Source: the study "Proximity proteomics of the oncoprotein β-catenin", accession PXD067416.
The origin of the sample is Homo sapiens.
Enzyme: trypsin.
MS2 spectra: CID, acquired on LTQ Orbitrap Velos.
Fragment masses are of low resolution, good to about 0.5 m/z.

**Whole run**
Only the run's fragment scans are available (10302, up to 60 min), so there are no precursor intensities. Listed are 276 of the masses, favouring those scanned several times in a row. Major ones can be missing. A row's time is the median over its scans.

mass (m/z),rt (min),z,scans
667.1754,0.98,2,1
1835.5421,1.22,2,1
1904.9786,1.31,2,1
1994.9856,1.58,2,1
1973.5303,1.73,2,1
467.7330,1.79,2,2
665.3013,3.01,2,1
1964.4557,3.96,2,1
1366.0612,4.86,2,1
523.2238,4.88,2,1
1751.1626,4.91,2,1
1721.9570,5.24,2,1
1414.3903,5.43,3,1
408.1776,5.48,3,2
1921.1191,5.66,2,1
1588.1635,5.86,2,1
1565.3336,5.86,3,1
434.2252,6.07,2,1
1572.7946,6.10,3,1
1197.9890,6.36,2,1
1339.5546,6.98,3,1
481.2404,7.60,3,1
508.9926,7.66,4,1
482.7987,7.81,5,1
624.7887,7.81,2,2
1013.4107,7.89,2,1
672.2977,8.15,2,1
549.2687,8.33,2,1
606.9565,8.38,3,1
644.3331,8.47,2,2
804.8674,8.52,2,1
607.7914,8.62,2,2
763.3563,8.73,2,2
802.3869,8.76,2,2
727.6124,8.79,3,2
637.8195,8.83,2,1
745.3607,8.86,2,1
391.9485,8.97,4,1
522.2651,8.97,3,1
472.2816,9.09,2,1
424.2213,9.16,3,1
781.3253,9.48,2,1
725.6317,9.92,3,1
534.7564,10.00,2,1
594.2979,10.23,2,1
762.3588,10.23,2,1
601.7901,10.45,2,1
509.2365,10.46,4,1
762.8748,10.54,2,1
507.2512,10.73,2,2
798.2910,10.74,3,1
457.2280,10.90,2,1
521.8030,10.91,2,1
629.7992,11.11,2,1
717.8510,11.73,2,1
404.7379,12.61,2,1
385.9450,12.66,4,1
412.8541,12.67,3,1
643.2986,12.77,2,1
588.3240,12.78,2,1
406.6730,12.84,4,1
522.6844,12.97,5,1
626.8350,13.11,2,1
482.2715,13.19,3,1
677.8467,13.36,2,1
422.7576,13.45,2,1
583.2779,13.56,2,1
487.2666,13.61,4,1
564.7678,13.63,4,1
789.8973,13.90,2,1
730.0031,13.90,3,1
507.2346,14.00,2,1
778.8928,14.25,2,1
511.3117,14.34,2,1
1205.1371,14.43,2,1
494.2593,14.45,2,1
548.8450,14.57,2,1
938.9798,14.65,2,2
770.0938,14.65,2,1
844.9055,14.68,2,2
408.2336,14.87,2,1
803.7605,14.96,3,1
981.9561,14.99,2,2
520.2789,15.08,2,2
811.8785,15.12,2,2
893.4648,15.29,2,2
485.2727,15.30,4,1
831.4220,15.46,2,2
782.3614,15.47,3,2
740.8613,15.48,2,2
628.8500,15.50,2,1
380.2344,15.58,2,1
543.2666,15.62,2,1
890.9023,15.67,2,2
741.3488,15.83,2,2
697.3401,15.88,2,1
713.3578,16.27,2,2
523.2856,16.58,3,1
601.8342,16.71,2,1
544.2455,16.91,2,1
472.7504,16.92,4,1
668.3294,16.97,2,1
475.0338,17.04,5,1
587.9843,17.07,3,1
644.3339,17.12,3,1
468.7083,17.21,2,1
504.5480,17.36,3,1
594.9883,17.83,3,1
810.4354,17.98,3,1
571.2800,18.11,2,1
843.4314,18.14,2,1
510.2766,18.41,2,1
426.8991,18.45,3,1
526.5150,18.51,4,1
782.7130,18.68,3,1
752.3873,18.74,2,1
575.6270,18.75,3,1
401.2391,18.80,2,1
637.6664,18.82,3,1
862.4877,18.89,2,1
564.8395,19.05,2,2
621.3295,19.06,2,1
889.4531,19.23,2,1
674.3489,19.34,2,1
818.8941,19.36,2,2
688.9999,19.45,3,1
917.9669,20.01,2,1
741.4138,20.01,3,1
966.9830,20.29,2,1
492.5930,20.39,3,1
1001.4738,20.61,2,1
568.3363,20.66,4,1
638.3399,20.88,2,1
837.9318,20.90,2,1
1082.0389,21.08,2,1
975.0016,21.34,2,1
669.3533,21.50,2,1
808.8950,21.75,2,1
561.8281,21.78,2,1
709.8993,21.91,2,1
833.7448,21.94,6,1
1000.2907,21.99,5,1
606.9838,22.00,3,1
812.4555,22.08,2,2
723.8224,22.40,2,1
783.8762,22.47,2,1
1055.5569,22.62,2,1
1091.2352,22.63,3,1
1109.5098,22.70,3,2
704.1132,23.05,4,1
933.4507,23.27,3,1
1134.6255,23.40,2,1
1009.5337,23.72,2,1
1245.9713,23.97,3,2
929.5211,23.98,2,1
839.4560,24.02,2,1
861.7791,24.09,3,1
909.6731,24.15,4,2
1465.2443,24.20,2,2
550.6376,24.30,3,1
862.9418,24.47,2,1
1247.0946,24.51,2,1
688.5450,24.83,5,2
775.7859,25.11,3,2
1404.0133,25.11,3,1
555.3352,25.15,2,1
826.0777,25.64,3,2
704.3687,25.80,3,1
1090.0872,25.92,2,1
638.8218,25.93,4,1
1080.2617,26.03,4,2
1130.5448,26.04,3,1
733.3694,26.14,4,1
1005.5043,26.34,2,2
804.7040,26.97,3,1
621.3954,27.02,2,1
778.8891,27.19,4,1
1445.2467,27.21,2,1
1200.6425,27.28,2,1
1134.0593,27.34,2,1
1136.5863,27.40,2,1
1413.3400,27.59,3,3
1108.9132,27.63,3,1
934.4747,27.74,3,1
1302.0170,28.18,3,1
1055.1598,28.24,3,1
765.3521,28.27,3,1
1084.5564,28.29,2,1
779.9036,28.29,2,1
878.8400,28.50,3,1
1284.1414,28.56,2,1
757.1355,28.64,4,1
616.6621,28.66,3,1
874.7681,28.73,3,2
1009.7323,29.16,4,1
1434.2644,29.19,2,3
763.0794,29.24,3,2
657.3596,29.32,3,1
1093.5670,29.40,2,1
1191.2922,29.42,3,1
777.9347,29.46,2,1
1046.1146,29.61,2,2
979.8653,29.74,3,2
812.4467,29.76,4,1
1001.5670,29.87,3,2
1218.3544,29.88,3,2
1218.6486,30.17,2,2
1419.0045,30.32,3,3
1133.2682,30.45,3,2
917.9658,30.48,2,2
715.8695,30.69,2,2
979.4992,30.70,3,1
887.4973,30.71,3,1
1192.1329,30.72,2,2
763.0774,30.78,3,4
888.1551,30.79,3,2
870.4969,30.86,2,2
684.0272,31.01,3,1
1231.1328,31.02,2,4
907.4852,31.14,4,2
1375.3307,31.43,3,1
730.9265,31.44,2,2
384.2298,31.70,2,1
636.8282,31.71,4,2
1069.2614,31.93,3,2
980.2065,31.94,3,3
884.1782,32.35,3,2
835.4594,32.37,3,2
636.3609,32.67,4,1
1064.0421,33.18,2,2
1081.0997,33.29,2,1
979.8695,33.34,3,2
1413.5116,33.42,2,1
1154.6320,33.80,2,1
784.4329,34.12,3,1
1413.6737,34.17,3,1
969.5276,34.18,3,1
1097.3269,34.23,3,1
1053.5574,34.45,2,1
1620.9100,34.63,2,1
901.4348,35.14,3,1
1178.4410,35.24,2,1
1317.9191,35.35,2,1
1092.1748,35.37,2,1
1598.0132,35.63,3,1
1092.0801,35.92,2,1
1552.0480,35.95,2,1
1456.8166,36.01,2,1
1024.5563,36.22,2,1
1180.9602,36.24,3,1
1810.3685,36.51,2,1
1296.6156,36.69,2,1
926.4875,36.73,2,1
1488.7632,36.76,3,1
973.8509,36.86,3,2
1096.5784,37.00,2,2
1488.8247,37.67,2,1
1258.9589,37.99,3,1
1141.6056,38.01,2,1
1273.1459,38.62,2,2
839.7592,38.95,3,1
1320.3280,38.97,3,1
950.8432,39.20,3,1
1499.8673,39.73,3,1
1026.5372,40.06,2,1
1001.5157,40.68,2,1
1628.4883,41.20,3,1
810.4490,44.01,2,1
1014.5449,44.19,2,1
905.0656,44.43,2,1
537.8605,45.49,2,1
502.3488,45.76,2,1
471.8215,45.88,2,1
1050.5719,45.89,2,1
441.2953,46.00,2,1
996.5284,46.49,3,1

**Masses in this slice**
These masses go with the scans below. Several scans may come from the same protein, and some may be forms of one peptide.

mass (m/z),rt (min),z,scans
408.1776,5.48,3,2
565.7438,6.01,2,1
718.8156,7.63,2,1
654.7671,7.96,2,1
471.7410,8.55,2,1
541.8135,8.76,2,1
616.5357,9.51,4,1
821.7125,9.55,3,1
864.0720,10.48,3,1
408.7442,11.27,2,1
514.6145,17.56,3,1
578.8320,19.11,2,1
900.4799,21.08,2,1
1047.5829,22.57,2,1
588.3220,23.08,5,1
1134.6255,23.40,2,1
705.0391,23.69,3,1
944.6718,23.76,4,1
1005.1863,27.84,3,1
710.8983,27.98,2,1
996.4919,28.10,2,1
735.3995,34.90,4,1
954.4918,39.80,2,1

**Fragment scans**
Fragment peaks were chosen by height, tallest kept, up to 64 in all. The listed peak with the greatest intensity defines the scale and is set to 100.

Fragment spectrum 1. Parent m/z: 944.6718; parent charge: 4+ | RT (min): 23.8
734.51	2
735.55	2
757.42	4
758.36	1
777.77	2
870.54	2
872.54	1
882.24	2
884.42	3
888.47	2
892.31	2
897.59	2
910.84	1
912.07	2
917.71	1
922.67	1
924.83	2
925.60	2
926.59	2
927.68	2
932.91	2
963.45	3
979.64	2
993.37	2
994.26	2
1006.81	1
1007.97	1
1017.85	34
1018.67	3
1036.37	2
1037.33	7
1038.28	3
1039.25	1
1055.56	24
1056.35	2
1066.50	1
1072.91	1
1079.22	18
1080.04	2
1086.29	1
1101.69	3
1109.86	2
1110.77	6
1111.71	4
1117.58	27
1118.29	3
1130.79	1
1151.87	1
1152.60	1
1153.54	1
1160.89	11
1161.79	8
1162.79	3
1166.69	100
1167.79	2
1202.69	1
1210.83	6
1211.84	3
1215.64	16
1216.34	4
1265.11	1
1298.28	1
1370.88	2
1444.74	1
Best hit: MFFDALYDEDVVKEDAFYSWESSKDPAEQQ(deam)GK
Conf.: 0.30
Close rivals: MFFDALYDEDVVKEDAFYSWESSKDPAEQ(deam)QGK - 0.25; MFFDALYDEDVVKEDAFYSWESSKDPAEQQGK isolated at M+1 - 0.15; another sequence or form - 0.30
Protein: Eukaryotic translation initiation factor 4 gamma 1 (EIF4G1, Q04637), if the peptide is right
Ion assignments under the best match: 1017.85 [y26³⁺], 1055.56 [y27³⁺], 1079.22 [y28³⁺], 1117.58 [y29³⁺], 1160.89 [y30-H2O³⁺ or y30-NH3³⁺], 1215.64 [y21²⁺]

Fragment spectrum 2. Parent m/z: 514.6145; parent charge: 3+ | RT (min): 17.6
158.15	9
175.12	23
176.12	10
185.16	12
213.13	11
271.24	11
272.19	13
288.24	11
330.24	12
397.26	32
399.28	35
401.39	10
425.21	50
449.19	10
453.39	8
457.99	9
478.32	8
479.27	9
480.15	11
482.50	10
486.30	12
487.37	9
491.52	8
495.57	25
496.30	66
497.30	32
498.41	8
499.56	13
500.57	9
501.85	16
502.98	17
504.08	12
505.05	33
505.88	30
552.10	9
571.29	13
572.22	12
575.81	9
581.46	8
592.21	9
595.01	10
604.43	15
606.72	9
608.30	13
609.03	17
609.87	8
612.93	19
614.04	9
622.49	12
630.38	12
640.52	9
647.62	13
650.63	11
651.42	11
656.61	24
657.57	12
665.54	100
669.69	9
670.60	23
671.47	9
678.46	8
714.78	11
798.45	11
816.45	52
Best hit: LVTGNPSTGTAGTIPR
Conf.: 0.65
Close rivals: another sequence or form - 0.35
Protein: Mucin-4 (MUC4, Q99102), if the peptide is right
Ion assignments: 175.12 [y1], 185.16 [a2], 213.13 [b2], 272.19 [y2], 486.30 [y4], 491.52 [b11-H2O²⁺], 665.54 [y14²⁺], 714.78 [y15²⁺]

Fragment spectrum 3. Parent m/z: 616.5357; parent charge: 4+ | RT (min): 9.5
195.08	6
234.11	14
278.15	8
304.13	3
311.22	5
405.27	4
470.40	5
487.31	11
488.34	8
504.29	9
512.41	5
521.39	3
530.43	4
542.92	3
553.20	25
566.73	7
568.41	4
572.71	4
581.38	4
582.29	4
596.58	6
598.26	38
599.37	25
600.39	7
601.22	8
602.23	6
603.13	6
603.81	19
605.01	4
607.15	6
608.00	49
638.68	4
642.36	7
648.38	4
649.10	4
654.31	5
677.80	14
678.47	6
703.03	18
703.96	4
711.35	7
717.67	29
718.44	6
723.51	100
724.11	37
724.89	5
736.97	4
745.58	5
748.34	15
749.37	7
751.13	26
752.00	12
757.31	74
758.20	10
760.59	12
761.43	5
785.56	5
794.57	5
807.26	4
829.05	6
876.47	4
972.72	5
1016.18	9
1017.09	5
Best hit: GHTHSSAEHDKNQSAKEDVTER
Conf.: 0.99
Protein: Sex comb on midleg-like protein 2 (SCML2, Q9UQR0)
Ion assignments: 195.08 [b2], 278.15 [b3-H2O], 405.27 [y3], 487.31 [y4-NH3], 504.29 [y4], 553.20 [y14³⁺], 601.22 [y5-H2O], 607.15 [b6], 677.80 [y18³⁺], 678.47 [b7], 703.03 [y12²⁺], 723.51 [y19³⁺], 748.34 [y6], 749.37 [y6 M+1], 757.31 [y20³⁺], 760.59 [y13²⁺], 794.57 [b15²⁺], 807.26 [b8], 829.05 [y14²⁺], 876.47 [y7], 1016.18 [y18²⁺]

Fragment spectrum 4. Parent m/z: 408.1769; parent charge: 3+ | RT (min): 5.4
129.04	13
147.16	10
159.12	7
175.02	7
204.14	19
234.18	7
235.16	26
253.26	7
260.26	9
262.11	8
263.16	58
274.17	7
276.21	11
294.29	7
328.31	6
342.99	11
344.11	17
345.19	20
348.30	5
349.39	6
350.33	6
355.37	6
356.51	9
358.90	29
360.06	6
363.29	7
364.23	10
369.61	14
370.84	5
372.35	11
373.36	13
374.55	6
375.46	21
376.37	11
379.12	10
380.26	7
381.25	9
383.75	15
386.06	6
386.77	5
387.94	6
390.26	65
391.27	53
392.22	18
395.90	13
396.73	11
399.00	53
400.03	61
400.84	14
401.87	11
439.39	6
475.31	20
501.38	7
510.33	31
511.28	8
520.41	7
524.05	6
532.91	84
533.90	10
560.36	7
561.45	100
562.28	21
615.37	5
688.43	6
Best hit: TGDDKGESNDGK
Conf.: 0.99
Protein: Tyrosine-protein phosphatase non-receptor type 11 (PTPN11, Q06124)
Ion assignments: 147.16 [y1], 159.12 [b2], 204.14 [y2], 274.17 [b3], 395.90 [b8²⁺], 475.31 [y9²⁺], 510.33 [b10²⁺], 520.41 [y5], 532.91 [y10²⁺], 561.45 [y11²⁺]

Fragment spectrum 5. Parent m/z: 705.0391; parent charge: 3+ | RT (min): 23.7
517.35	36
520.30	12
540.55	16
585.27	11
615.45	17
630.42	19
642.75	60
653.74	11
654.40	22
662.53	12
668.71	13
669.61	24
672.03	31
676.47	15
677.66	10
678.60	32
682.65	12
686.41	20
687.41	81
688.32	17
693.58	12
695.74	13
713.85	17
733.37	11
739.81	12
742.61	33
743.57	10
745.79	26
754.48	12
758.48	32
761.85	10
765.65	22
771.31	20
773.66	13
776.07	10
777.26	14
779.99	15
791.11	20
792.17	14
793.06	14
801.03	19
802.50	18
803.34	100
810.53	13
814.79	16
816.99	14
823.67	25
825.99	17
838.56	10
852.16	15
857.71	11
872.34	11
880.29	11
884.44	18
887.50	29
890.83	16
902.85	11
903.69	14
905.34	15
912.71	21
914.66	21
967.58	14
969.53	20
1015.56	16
Best hit: SVVNQGWITLQEAGINLDR
Conf.: 0.99
Protein: Bifunctional ligase/repressor BirA (birA, P06709, Escherichia coli), a common contaminant
Ion assignments: 517.35 [y4], 585.27 [b6], 615.45 [y11²⁺], 630.42 [y5], 672.03 [y12²⁺], 678.60 [b12²⁺], 687.41 [y6], 688.32 [y6 M+1], 742.61 [b14²⁺], 758.48 [y7], 857.71 [y15²⁺], 884.44 [b8], 887.50 [y8], 912.71 [b17²⁺], 914.66 [y16²⁺], 1015.56 [y9]

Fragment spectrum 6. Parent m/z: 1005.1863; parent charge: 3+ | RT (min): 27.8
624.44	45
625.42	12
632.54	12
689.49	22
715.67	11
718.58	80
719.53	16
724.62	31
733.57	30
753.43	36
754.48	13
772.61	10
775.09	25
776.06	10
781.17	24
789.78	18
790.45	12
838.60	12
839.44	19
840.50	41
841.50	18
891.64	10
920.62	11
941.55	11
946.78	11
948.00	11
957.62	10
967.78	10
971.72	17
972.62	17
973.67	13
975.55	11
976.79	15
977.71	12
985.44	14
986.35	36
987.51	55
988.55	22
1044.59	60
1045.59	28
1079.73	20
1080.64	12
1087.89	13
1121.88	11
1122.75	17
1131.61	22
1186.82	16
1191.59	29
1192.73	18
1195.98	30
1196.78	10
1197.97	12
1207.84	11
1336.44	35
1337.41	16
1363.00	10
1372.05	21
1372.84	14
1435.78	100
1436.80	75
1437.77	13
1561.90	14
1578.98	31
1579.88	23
Best hit: QLDSYKN(deam)GFLNLALPFFGFSEPLAAPR
Conf.: 0.65
Close rivals: QLDSYKNGFLN(deam)LALPFFGFSEPLAAPR - 0.15; Q(deam)LDSYKNGFLNLALPFFGFSEPLAAPR - 0.10
The peaks do not settle the modification site.
Protein: Ubiquitin-like modifier-activating enzyme 1 (UBA1, P22314)
Ion assignments under the best match: 624.44 [y6], 625.42 [y6 M+1], 718.58 [y13²⁺], 724.62 [b13-H2O²⁺], 733.57 [b13²⁺], 753.43 [y7], 754.48 [y7 M+1], 775.09 [y14²⁺], 781.17 [b14-H2O²⁺], 838.60 [b15²⁺], 840.50 [y8], 841.50 [y8 M+1], 971.72 [y18-H2O²⁺], 987.51 [y9], 988.55 [y9 M+1], 1044.59 [y10], 1045.59 [y10 M+1], 1087.89 [b19²⁺], 1186.82 [b21-H2O²⁺], 1191.59 [y11], 1192.73 [y11 M+1], 1336.44 [b24²⁺], 1372.05 [b25²⁺], 1435.78 [y13], 1436.80 [y13 M+1], 1578.98 [b14], 1579.88 [b14 M+1]

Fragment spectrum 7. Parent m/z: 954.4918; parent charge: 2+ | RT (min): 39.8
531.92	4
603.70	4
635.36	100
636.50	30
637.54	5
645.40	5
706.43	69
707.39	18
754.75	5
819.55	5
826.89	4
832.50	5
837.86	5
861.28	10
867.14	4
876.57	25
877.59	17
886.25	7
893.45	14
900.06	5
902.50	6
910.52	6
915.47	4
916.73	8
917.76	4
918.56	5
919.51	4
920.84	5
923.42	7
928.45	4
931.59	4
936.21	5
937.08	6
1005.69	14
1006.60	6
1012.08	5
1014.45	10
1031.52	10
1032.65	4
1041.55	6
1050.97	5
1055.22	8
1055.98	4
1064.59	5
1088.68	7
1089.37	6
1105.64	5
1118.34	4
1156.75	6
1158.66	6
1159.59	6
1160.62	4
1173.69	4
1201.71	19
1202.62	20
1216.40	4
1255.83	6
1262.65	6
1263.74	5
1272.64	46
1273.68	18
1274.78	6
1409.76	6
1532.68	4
Best hit: AALELFEQEGLAPYLSR isolated at M+1
Conf.: 0.55
Close rivals: AALELFEQ(deam)EGLAPYLSR - 0.35
Protein: Bifunctional ligase/repressor BirA (birA, P06709, Escherichia coli), a common contaminant
Ion assignments under the best match: 635.36 [y5], 636.50 [y5 M+1], 645.40 [b6], 706.43 [y6], 707.39 [y6 M+1], 819.55 [y7], 876.57 [y8], 877.59 [y8 M+1], 902.50 [b8], 918.56 [y16²⁺], 1005.69 [y9], 1006.60 [y9 M+1], 1014.45 [b9-NH3], 1031.52 [b9], 1032.65 [b9 M+1], 1088.68 [b10], 1173.69 [a11], 1201.71 [b11], 1262.65 [y11], 1263.74 [y11 M+1], 1272.64 [b12], 1273.68 [b12 M+1], 1409.76 [y12], 1532.68 [b14]

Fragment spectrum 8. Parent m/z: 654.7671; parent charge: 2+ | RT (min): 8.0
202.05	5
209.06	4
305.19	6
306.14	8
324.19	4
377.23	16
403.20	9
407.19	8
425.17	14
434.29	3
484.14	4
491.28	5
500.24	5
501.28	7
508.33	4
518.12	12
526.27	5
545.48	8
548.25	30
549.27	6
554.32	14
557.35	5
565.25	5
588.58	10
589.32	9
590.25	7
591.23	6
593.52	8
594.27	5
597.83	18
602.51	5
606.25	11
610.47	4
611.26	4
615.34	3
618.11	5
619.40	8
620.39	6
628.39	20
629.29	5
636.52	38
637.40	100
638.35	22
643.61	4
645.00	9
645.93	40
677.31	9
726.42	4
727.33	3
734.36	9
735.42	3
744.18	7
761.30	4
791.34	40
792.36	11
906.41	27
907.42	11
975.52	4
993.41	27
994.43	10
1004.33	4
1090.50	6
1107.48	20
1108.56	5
Best hit: NSNSDGGEGGEGTK
Conf.: 0.99
Protein: ADP-ribosylation factor GTPase-activating protein 1 (ARFGAP1, Q8N6T3)
Ion assignments: 202.05 [b2], 305.19 [y3], 403.20 [b4], 434.29 [y4], 491.28 [y5], 500.24 [b5-H2O], 501.28 [b5-NH3], 518.12 [b5], 548.25 [y6], 549.27 [y6 M+1], 554.32 [y12²⁺], 597.83 [y13²⁺], 645.93 [p-H2O²⁺], 677.31 [y7], 734.36 [y8], 735.42 [y8 M+1], 744.18 [b8-NH3], 761.30 [b8], 791.34 [y9], 792.36 [y9 M+1], 906.41 [y10], 907.42 [y10 M+1], 993.41 [y11], 994.43 [y11 M+1], 1004.33 [b11], 1090.50 [y12-NH3], 1107.48 [y12], 1108.56 [y12 M+1]

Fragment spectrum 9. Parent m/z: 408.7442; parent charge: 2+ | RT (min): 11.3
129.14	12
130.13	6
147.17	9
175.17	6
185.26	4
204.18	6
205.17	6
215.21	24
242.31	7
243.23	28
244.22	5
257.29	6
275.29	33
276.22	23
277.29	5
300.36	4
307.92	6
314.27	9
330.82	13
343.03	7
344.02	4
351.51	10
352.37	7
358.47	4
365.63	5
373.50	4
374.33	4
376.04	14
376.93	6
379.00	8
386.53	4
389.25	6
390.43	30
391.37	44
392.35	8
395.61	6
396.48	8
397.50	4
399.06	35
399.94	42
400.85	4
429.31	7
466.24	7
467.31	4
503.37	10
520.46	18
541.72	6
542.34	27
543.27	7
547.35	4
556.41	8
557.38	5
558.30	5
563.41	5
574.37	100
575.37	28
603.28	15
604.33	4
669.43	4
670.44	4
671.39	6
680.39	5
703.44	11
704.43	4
Best hit: LEAIDKK
Conf.: 0.95
Protein: Sex comb on midleg-like protein 2 (SCML2, Q9UQR0)
Ion assignments: 129.14 [y1-H2O], 147.17 [y1], 215.21 [a2], 243.23 [b2], 257.29 [y2-H2O], 275.29 [y2], 314.27 [b3], 390.43 [y3], 399.94 [p-H2O²⁺], 503.37 [y4], 542.34 [b5], 543.27 [b5 M+1], 556.41 [y5-H2O], 574.37 [y5], 575.37 [y5 M+1], 670.44 [b6], 703.44 [y6], 704.43 [y6 M+1]

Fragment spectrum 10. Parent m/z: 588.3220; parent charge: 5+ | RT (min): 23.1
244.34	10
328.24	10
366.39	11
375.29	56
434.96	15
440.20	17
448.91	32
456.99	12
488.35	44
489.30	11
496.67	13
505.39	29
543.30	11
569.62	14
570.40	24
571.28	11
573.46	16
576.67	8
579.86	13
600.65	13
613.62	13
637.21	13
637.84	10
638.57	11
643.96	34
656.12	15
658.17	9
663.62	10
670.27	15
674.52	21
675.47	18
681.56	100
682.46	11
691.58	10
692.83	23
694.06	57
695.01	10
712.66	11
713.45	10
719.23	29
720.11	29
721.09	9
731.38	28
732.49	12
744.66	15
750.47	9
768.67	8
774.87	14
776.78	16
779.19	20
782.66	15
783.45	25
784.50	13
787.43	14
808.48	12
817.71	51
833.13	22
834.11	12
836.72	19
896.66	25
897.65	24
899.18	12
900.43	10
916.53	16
Best hit: GIDKQGALLLEQDGIIKPWMGGEISLR
Conf.: 0.99
Protein: Bifunctional ligase/repressor BirA (birA, P06709, Escherichia coli), a common contaminant
Ion assignments: 366.39 [y7²⁺], 375.29 [y3], 448.91 [b9²⁺], 488.35 [y4], 489.30 [y4 M+1], 505.39 [b10²⁺], 643.96 [y17³⁺], 674.52 [y6], 681.56 [y18³⁺], 691.58 [b13²⁺], 694.06 [y12²⁺], 720.11 [b14²⁺], 731.38 [y7], 732.49 [y7 M+1], 750.47 [y13²⁺], 779.19 [y14²⁺], 783.45 [b8], 784.50 [b8 M+1], 817.71 [b23³⁺], 833.13 [b16²⁺], 836.72 [y15²⁺]

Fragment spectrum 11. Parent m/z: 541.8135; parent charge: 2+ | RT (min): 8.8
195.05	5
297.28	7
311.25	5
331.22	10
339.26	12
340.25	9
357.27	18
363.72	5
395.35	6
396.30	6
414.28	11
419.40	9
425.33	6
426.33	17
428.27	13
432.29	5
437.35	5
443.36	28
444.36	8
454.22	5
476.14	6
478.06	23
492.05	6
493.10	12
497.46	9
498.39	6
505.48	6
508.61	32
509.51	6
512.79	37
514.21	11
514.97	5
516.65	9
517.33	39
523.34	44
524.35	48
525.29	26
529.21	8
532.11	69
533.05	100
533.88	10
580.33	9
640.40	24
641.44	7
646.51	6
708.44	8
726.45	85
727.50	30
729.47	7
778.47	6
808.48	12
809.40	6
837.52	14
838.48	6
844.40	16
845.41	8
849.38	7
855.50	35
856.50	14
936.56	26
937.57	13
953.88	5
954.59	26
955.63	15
Best hit: KVEPGEPAKK
Conf.: 0.99
Protein: UPF0690 protein C1orf52 (C1orf52, Q8N6N3)
Ion assignments: 339.26 [b3-H2O], 357.27 [b3], 363.72 [y7²⁺], 425.33 [y4-H2O], 426.33 [a4 or y4-NH3], 428.27 [y8²⁺], 437.35 [b4-NH3], 443.36 [y4], 444.36 [y4 M+1], 454.22 [b4], 478.06 [y9²⁺], 533.05 [p-H2O²⁺], 640.40 [b6], 641.44 [b6 M+1], 708.44 [y7-H2O], 726.45 [y7], 727.50 [y7 M+1], 808.48 [b8], 809.40 [b8 M+1], 837.52 [y8-H2O], 855.50 [y8], 856.50 [y8 M+1], 936.56 [b9], 954.59 [y9], 955.63 [y9 M+1]

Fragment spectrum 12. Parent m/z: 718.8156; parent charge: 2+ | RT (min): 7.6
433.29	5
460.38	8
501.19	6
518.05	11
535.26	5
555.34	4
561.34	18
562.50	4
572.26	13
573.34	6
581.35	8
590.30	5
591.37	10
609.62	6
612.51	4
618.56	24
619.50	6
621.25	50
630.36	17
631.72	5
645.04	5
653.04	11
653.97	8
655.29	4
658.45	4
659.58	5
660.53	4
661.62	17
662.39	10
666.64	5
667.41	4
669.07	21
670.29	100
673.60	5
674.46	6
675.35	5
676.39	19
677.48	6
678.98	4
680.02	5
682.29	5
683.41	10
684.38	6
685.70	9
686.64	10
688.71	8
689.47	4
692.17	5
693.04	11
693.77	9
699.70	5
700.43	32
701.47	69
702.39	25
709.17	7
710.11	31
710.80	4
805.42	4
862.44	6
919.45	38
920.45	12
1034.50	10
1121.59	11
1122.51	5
Against scan 8, the neutral mass is about 128.10 Da heavier. Moved by the same mass: scan 8's y3 to 433.29 (y4 here), y6 to 676.39 (y7 here), y7 to 805.42 (y8 here), y8 to 862.44 (y9 here), y9 to 919.45 (y10 here).
Best hit: NSNSDGGEGGEGTKK
Conf.: 0.99
Protein: ADP-ribosylation factor GTPase-activating protein 1 (ARFGAP1, Q8N6T3)
Ion assignments: 433.29 [y4], 501.19 [b5-NH3], 518.05 [y11²⁺ or b5], 561.34 [y12²⁺], 618.56 [y13²⁺], 658.45 [y7-H2O], 676.39 [y7], 677.48 [y7 M+1], 710.11 [p-H2O²⁺], 805.42 [y8], 862.44 [y9], 919.45 [y10], 920.45 [y10 M+1], 1034.50 [y11], 1121.59 [y12], 1122.51 [y12 M+1]

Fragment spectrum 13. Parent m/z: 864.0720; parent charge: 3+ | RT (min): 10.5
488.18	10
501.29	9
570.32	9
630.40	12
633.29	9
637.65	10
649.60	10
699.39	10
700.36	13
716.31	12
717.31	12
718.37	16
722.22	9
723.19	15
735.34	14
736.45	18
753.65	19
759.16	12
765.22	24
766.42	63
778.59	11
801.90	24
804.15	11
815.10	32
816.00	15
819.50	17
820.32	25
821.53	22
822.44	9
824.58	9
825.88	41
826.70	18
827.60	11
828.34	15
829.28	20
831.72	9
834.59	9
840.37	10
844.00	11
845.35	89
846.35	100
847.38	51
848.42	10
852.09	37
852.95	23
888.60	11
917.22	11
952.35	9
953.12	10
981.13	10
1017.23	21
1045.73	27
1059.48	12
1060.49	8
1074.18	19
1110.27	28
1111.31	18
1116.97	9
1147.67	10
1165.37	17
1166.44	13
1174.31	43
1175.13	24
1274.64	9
Best hit: ATATVPDSSGGGGGGSGASQTGAANTRAAR
Conf.: 0.60
Close rivals: another sequence or form - 0.40
Protein: Gametogenetin (GGN, Q86UU5), if the peptide is right
Ion assignments: 630.40 [b16²⁺], 801.90 [b20²⁺], 815.10 [y19-H2O²⁺], 852.09 [b21²⁺ or y20²⁺], 1059.48 [b26²⁺], 1074.18 [y25²⁺], 1174.31 [y27²⁺], 1274.64 [y13]

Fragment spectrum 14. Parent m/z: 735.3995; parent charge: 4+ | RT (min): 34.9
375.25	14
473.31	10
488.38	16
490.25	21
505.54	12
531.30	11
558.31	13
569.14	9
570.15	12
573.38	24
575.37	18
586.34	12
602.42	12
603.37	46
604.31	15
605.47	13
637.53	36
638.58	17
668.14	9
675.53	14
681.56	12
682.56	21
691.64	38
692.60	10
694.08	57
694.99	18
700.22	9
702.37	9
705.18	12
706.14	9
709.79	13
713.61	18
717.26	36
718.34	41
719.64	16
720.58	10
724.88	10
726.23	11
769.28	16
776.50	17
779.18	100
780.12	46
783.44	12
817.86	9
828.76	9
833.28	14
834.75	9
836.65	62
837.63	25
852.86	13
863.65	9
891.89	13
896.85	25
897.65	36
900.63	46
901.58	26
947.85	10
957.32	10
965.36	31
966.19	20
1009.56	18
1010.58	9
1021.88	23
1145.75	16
Compared with scan 10, this peptide measures about 1.00 Da heavier. The peaks in common include scan 10's b8, b10²⁺, b13²⁺, y3, y4, y12²⁺, y14²⁺ and y15²⁺.
Best hit: GIDKQGALLLEQ(deam)DGIIKPWMGGEISLR
Conf.: 0.50
Close rivals: GIDKQGALLLEQDGIIKPWMGGEISLR isolated at M+1 - 0.35; another sequence or form - 0.15
Protein: Bifunctional ligase/repressor BirA (birA, P06709, Escherichia coli), a common contaminant
Ion assignments under the best match: 375.25 [y3], 488.38 [y4], 505.54 [b10²⁺], 637.53 [y11²⁺], 691.64 [b13²⁺], 694.08 [y12²⁺], 779.18 [y14²⁺], 783.44 [b8], 836.65 [y15²⁺], 897.65 [b17²⁺], 965.36 [y17²⁺], 1009.56 [b10], 1010.58 [b10 M+1], 1145.75 [y10]

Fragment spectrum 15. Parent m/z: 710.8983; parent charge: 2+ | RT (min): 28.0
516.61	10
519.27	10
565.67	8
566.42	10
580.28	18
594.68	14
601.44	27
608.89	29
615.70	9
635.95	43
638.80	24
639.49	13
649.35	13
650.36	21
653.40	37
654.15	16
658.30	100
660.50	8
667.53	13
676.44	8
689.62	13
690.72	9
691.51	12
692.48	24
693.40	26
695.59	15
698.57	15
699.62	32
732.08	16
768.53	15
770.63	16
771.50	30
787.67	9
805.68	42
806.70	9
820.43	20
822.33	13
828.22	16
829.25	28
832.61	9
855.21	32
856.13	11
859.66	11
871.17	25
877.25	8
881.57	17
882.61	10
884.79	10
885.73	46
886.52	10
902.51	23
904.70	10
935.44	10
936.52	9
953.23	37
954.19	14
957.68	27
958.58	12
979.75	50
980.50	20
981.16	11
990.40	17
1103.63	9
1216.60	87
Best hit: IGFLGLGLMGSGIVS
Conf.: 0.99
Protein: Cytokine-like nuclear factor N-PAC (GLYR1, Q49A26)
Ion assignments: 519.27 [y6], 601.44 [b6], 650.36 [y7], 658.30 [b7], 771.50 [b8], 820.43 [y9], 902.51 [b9], 990.40 [y11], 1103.63 [y12 or b12], 1216.60 [b13]

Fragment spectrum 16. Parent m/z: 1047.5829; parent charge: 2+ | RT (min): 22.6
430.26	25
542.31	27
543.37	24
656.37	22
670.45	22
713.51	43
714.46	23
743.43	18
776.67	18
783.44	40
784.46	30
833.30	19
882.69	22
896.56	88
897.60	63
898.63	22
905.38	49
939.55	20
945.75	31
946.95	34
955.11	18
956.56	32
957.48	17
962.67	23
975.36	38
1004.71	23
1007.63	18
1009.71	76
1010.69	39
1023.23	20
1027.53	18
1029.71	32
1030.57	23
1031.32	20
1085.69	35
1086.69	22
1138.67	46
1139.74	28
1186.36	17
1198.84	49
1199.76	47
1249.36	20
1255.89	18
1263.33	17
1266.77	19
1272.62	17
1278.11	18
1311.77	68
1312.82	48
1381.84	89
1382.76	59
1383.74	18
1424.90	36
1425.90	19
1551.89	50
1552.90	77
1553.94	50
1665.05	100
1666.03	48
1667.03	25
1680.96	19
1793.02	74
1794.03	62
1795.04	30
Best hit: GIDKQGALLLEQDGIIKPW
Conf.: 0.99
Protein: Bifunctional ligase/repressor BirA (birA, P06709, Escherichia coli), a common contaminant
Ion assignments: 430.26 [y3], 542.31 [b5], 543.37 [y4], 656.37 [y5 or y11²⁺], 670.45 [b7], 713.51 [y6], 714.46 [y6 M+1], 776.67 [b15²⁺], 783.44 [b8], 833.30 [b16²⁺], 896.56 [b9], 897.60 [b9 M+1], 905.38 [y16²⁺], 939.55 [y8-NH3], 945.75 [b18²⁺], 956.56 [y8], 957.48 [y8 M+1], 962.67 [y17²⁺], 1009.71 [b10], 1010.69 [b10 M+1], 1085.69 [y9], 1086.69 [y9 M+1], 1138.67 [b11], 1139.74 [b11 M+1], 1198.84 [y10], 1199.76 [y10 M+1], 1266.77 [b12], 1311.77 [y11], 1312.82 [y11 M+1], 1381.84 [b13], 1382.76 [b13 M+1], 1424.90 [y12], 1425.90 [y12 M+1], 1551.89 [b15], 1552.90 [y14], 1553.94 [y14 M+1], 1665.05 [b16], 1666.03 [b16 M+1], 1680.96 [y15], 1793.02 [b17], 1794.03 [b17 M+1]

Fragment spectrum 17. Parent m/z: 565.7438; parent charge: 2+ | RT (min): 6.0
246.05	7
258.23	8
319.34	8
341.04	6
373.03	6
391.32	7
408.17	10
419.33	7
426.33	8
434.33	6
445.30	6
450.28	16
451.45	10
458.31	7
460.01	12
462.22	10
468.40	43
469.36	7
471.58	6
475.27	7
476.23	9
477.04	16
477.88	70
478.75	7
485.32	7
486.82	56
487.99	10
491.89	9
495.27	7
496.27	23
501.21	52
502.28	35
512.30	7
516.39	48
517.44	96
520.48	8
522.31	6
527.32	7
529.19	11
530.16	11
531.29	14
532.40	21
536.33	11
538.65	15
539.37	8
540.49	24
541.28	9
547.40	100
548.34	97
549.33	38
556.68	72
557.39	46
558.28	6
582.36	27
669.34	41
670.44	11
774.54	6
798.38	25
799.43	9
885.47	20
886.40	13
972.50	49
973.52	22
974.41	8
Best hit: SASSESSSSSSK
Conf.: 0.99
Protein: Transcription initiation factor IIE subunit beta (GTF2E2, P29084)
Ion assignments: 246.05 [b3], 408.17 [y4], 462.22 [b5], 486.82 [y10²⁺], 495.27 [y5], 522.31 [y11²⁺], 531.29 [b6-H2O], 556.68 [p-H2O²⁺], 582.36 [y6], 669.34 [y7], 670.44 [y7 M+1], 798.38 [y8], 799.43 [y8 M+1], 885.47 [y9], 886.40 [y9 M+1], 972.50 [y10], 973.52 [y10 M+1]

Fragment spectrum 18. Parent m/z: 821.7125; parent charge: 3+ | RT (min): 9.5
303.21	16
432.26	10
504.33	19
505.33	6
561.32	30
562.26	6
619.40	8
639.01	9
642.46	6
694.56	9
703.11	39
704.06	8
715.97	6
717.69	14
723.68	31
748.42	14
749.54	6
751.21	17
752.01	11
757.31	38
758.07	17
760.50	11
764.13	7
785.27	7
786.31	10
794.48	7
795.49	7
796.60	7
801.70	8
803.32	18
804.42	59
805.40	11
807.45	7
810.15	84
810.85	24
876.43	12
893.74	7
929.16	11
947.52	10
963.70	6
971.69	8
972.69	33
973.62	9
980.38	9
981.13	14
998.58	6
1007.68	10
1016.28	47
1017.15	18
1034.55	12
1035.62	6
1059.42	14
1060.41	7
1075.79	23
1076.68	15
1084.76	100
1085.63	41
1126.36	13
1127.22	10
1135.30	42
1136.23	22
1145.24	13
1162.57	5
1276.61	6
The same neutral mass as scan 3, at another charge and at about the same time. The peaks in common include scan 3's y4, y6, y7, y12²⁺, y13²⁺, y18²⁺, y19³⁺ and y20³⁺.
Best hit: GHTHSSAEHDKNQSAKEDVTER
Conf.: 0.99
Protein: Sex comb on midleg-like protein 2 (SCML2, Q9UQR0)
Ion assignments: 504.33 [y4], 505.33 [y4 M+1], 619.40 [y5], 639.01 [y11²⁺], 642.46 [b12-H2O²⁺], 703.11 [y12²⁺], 723.68 [y19³⁺], 748.42 [y6], 749.54 [y6 M+1], 757.31 [y20³⁺], 760.50 [y13²⁺], 794.48 [b15²⁺], 807.45 [b8], 876.43 [y7], 893.74 [y15²⁺], 929.16 [y16²⁺], 947.52 [y8], 963.70 [y17-H2O²⁺], 971.69 [b18-H2O²⁺], 972.69 [y17²⁺], 980.38 [b18²⁺], 1016.28 [y18²⁺], 1034.55 [y9], 1035.62 [y9 M+1], 1059.42 [b10], 1060.41 [b10 M+1], 1084.76 [y19²⁺], 1135.30 [y20²⁺], 1145.24 [b21²⁺], 1162.57 [y10], 1276.61 [y11]

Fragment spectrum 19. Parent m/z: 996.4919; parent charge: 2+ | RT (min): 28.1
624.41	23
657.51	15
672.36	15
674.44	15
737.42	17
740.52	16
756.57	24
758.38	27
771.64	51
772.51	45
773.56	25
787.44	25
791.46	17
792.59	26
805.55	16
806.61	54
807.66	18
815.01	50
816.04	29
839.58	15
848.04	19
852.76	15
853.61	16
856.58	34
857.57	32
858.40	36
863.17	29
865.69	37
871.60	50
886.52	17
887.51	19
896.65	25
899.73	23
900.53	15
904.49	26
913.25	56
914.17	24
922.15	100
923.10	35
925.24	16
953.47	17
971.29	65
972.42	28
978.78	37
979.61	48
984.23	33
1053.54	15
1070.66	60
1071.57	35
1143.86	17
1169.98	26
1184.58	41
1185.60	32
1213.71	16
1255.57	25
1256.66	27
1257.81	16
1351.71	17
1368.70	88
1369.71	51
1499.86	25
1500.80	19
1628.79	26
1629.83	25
Best hit: ALKN(deam)NSNDIVNAIMELTM
Conf.: 0.35
Close rivals: ALKNN(deam)SNDIVNAIMELTM - 0.35; ALKNNSN(deam)DIVNAIMELTM - 0.25
The peaks do not settle the modification site.
Protein: Nascent polypeptide-associated complex subunit alpha (NACA, Q13765)
Ion assignments under the best match: 624.41 [y5], 737.42 [y6], 815.01 [b15²⁺], 858.40 [b8], 871.60 [b16²⁺], 904.49 [y16²⁺ or y8-H2O], 922.15 [b17²⁺ or y8], 953.47 [b9-H2O], 971.29 [b9], 972.42 [b9 M+1], 1053.54 [b10-NH3], 1070.66 [b10], 1071.57 [b10 M+1], 1184.58 [b11], 1185.60 [b11 M+1], 1255.57 [b12], 1351.71 [b13-NH3], 1368.70 [b13], 1369.71 [b13 M+1], 1499.86 [b14], 1500.80 [b14 M+1], 1628.79 [b15], 1629.83 [b15 M+1]

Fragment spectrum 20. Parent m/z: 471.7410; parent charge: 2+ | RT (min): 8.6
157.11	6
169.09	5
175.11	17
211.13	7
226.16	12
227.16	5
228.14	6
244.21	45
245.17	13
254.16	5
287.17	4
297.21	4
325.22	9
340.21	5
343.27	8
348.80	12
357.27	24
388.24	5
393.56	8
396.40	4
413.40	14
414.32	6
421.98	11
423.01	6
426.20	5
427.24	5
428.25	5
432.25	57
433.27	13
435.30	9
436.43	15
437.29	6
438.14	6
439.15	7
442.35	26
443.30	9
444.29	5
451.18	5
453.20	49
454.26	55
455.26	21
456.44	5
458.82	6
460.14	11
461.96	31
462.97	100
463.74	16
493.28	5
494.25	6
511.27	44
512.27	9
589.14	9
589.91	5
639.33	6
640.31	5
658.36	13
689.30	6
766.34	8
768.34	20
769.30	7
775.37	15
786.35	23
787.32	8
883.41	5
Best hit: RPAADGAER
Conf.: 0.99
Protein: DNA polymerase alpha subunit B (POLA2, Q14181)
Ion assignments: 157.11 [y1-H2O], 175.11 [y1], 226.16 [a2], 254.16 [b2], 287.17 [y2-NH3], 297.21 [a3], 325.22 [b3], 357.27 [y3-H2O], 432.25 [y4], 433.27 [y4 M+1], 462.97 [p-H2O²⁺], 493.28 [b5-H2O], 494.25 [b5-NH3], 511.27 [b5], 512.27 [b5 M+1], 639.33 [b7], 689.30 [y7], 768.34 [b8], 786.35 [y8], 787.32 [y8 M+1]

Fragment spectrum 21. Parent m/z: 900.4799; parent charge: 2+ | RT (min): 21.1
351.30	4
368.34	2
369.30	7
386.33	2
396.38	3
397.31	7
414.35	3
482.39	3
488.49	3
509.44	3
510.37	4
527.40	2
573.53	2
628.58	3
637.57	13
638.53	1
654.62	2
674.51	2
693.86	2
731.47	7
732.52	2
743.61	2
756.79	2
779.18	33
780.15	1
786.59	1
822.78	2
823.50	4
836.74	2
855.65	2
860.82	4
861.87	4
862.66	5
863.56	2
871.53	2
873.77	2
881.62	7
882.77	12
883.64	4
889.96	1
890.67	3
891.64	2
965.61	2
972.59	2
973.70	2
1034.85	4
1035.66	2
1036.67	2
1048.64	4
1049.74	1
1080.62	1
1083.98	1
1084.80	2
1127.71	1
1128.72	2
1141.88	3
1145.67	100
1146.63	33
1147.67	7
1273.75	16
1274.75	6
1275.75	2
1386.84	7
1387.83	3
Against scan 10, the neutral mass is about 1137.63 Da lighter. Shared peaks include scan 10's y4, y6, y7, y12²⁺ and y14²⁺.
Best hit: QDGIIKPWMGGEISLR
Conf.: 0.99
Protein: Bifunctional ligase/repressor BirA (birA, P06709, Escherichia coli), a common contaminant
Ion assignments: 396.38 [b4-H2O], 397.31 [b4-NH3], 414.35 [b4], 488.49 [y4], 509.44 [b5-H2O], 510.37 [b5-NH3], 573.53 [y10²⁺], 637.57 [y11²⁺ or b6-H2O], 674.51 [y6], 693.86 [y12²⁺], 731.47 [y7], 732.52 [y7 M+1], 779.18 [y14²⁺], 862.66 [y8], 863.56 [y8 M+1], 1048.64 [y9], 1049.74 [y9 M+1], 1128.72 [y10-NH3], 1145.67 [y10], 1146.63 [y10 M+1], 1273.75 [y11], 1274.75 [y11 M+1], 1386.84 [y12], 1387.83 [y12 M+1]

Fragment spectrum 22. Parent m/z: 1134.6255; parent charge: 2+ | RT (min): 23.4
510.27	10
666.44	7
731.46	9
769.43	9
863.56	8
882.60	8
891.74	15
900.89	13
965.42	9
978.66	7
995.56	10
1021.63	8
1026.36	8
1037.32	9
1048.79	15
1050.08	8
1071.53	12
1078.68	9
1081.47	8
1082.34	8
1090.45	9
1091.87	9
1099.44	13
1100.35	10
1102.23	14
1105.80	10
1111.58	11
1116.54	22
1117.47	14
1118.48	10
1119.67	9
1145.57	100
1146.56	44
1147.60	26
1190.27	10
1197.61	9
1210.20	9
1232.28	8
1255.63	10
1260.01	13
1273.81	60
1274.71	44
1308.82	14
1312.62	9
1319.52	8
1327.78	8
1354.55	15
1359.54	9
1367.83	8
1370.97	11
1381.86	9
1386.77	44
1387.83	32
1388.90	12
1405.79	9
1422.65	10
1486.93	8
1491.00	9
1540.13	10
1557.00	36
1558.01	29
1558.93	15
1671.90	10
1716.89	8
Compared with scan 21, this peptide measures about 468.29 Da heavier. Recurring here: scan 21's y7, y9, y10, y11 and y12. Shifted by that mass: that scan's b4 to 882.60 (b8 here).
Best hit: LLLEQDGIIKPWMGGEISLR
Conf.: 0.99
Protein: Bifunctional ligase/repressor BirA (birA, P06709, Escherichia coli), a common contaminant
Ion assignments: 731.46 [y7], 769.43 [b7], 882.60 [b8], 900.89 [y16²⁺], 978.66 [b9-NH3], 995.56 [b9], 1021.63 [y18²⁺], 1048.79 [y9], 1105.80 [b10-H2O], 1145.57 [y10], 1146.56 [y10 M+1], 1255.63 [y11-H2O], 1273.81 [y11], 1274.71 [y11 M+1], 1386.77 [y12], 1387.83 [y12 M+1], 1557.00 [y14], 1558.01 [y14 M+1], 1671.90 [y15]

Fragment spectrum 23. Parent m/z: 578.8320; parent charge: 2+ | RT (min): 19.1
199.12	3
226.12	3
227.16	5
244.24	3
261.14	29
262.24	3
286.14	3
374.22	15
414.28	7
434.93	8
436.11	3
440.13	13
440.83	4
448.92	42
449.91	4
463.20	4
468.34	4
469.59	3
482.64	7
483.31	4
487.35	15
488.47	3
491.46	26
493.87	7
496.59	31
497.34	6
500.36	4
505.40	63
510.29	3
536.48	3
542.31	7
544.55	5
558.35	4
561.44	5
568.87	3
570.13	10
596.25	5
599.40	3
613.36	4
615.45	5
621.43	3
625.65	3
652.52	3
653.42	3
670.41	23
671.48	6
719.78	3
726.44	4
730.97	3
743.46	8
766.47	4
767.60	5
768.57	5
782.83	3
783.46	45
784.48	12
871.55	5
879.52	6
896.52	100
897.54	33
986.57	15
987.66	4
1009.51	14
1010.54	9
Compared with scan 16, this peptide measures about 937.50 Da lighter. Shared peaks include scan 16's b5, b7, b8, b9 and b10. Shifted by that mass: that scan's y10 to 261.14 (y2 here), y11 to 374.22 (y3 here), y12 to 487.35 (y4 here), y14 to 615.45 (y6 here), y15 to 743.46 (y7 here).
Best hit: GIDKQGALLLE
Conf.: 0.99
Protein: Bifunctional ligase/repressor BirA (birA, P06709, Escherichia coli), a common contaminant
Ion assignments: 261.14 [y2], 286.14 [b3], 374.22 [y3], 414.28 [b4], 448.92 [b9²⁺], 487.35 [y4], 488.47 [y4 M+1], 505.40 [b10²⁺], 542.31 [b5], 558.35 [y5], 570.13 [p-H2O²⁺], 599.40 [b6], 615.45 [y6], 653.42 [b7-NH3], 670.41 [b7], 671.48 [b7 M+1], 726.44 [y7-NH3], 743.46 [y7], 766.47 [b8-NH3], 783.46 [b8], 784.48 [b8 M+1], 871.55 [y8], 879.52 [b9-NH3], 896.52 [b9], 897.54 [b9 M+1], 986.57 [y9], 987.66 [y9 M+1], 1009.51 [b10], 1010.54 [b10 M+1]

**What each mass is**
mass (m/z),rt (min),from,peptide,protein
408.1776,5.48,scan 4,TGDDKGESNDGK,PTPN11
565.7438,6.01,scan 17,SASSESSSSSSK,GTF2E2
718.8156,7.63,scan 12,NSNSDGGEGGEGTKK,ARFGAP1
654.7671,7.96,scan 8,NSNSDGGEGGEGTK,ARFGAP1
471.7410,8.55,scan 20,RPAADGAER,POLA2
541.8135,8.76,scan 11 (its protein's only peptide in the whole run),KVEPGEPAKK,C1orf52 (rests on one peptide)
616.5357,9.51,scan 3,GHTHSSAEHDKNQSAKEDVTER,SCML2
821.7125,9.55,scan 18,GHTHSSAEHDKNQSAKEDVTER,SCML2
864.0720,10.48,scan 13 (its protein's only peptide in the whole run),ATATVPDSSGGGGGGSGASQTGAANTRAAR (uncertain),"GGN, if the peptide is right (rests on one peptide)"
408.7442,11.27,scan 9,LEAIDKK,SCML2
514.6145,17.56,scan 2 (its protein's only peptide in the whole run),LVTGNPSTGTAGTIPR (uncertain),"MUC4, if the peptide is right (rests on one peptide)"
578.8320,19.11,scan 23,GIDKQGALLLE,"birA of Escherichia coli, a contaminant"
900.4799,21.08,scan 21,QDGIIKPWMGGEISLR,"birA of Escherichia coli, a contaminant"
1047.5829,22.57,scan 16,GIDKQGALLLEQDGIIKPW,"birA of Escherichia coli, a contaminant"
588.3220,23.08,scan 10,GIDKQGALLLEQDGIIKPWMGGEISLR,"birA of Escherichia coli, a contaminant"
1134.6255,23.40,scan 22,LLLEQDGIIKPWMGGEISLR,"birA of Escherichia coli, a contaminant"
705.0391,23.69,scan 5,SVVNQGWITLQEAGINLDR,"birA of Escherichia coli, a contaminant"
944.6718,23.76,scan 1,MFFDALYDEDVVKEDAFYSWESSKDPAEQQ(deam)GK (only a guess),"EIF4G1, if the peptide is right"
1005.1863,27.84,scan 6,QLDSYKN(deam)GFLNLALPFFGFSEPLAAPR (site uncertain),UBA1
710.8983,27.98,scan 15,IGFLGLGLMGSGIVS,GLYR1
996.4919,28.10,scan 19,ALKN(deam)NSNDIVNAIMELTM (site uncertain),NACA
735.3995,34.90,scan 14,GIDKQGALLLEQ(deam)DGIIKPWMGGEISLR (modification uncertain),"birA of Escherichia coli, a contaminant"
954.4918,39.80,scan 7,AALELFEQEGLAPYLSR isolated at M+1 (modification uncertain),"birA of Escherichia coli, a contaminant"

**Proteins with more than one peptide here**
- Scans 3, 9 and 18: 2 peptides of Sex comb on midleg-like protein 2 (SCML2, Q9UQR0). These scans cover residues 178-184 and 472-493 of its 700 residues.
- Scans 5, 7, 10, 14, 16, 21, 22 and 23: 7 peptides of Bifunctional ligase/repressor BirA (birA, P06709, Escherichia coli), a common contaminant. These scans cover residues 217-235, 248-264 and 291-317 of its 321 residues.
- Scans 8 and 12: 2 peptides of ADP-ribosylation factor GTPase-activating protein 1 (ARFGAP1, Q8N6T3). These scans cover residues 375-389 of its 406 residues.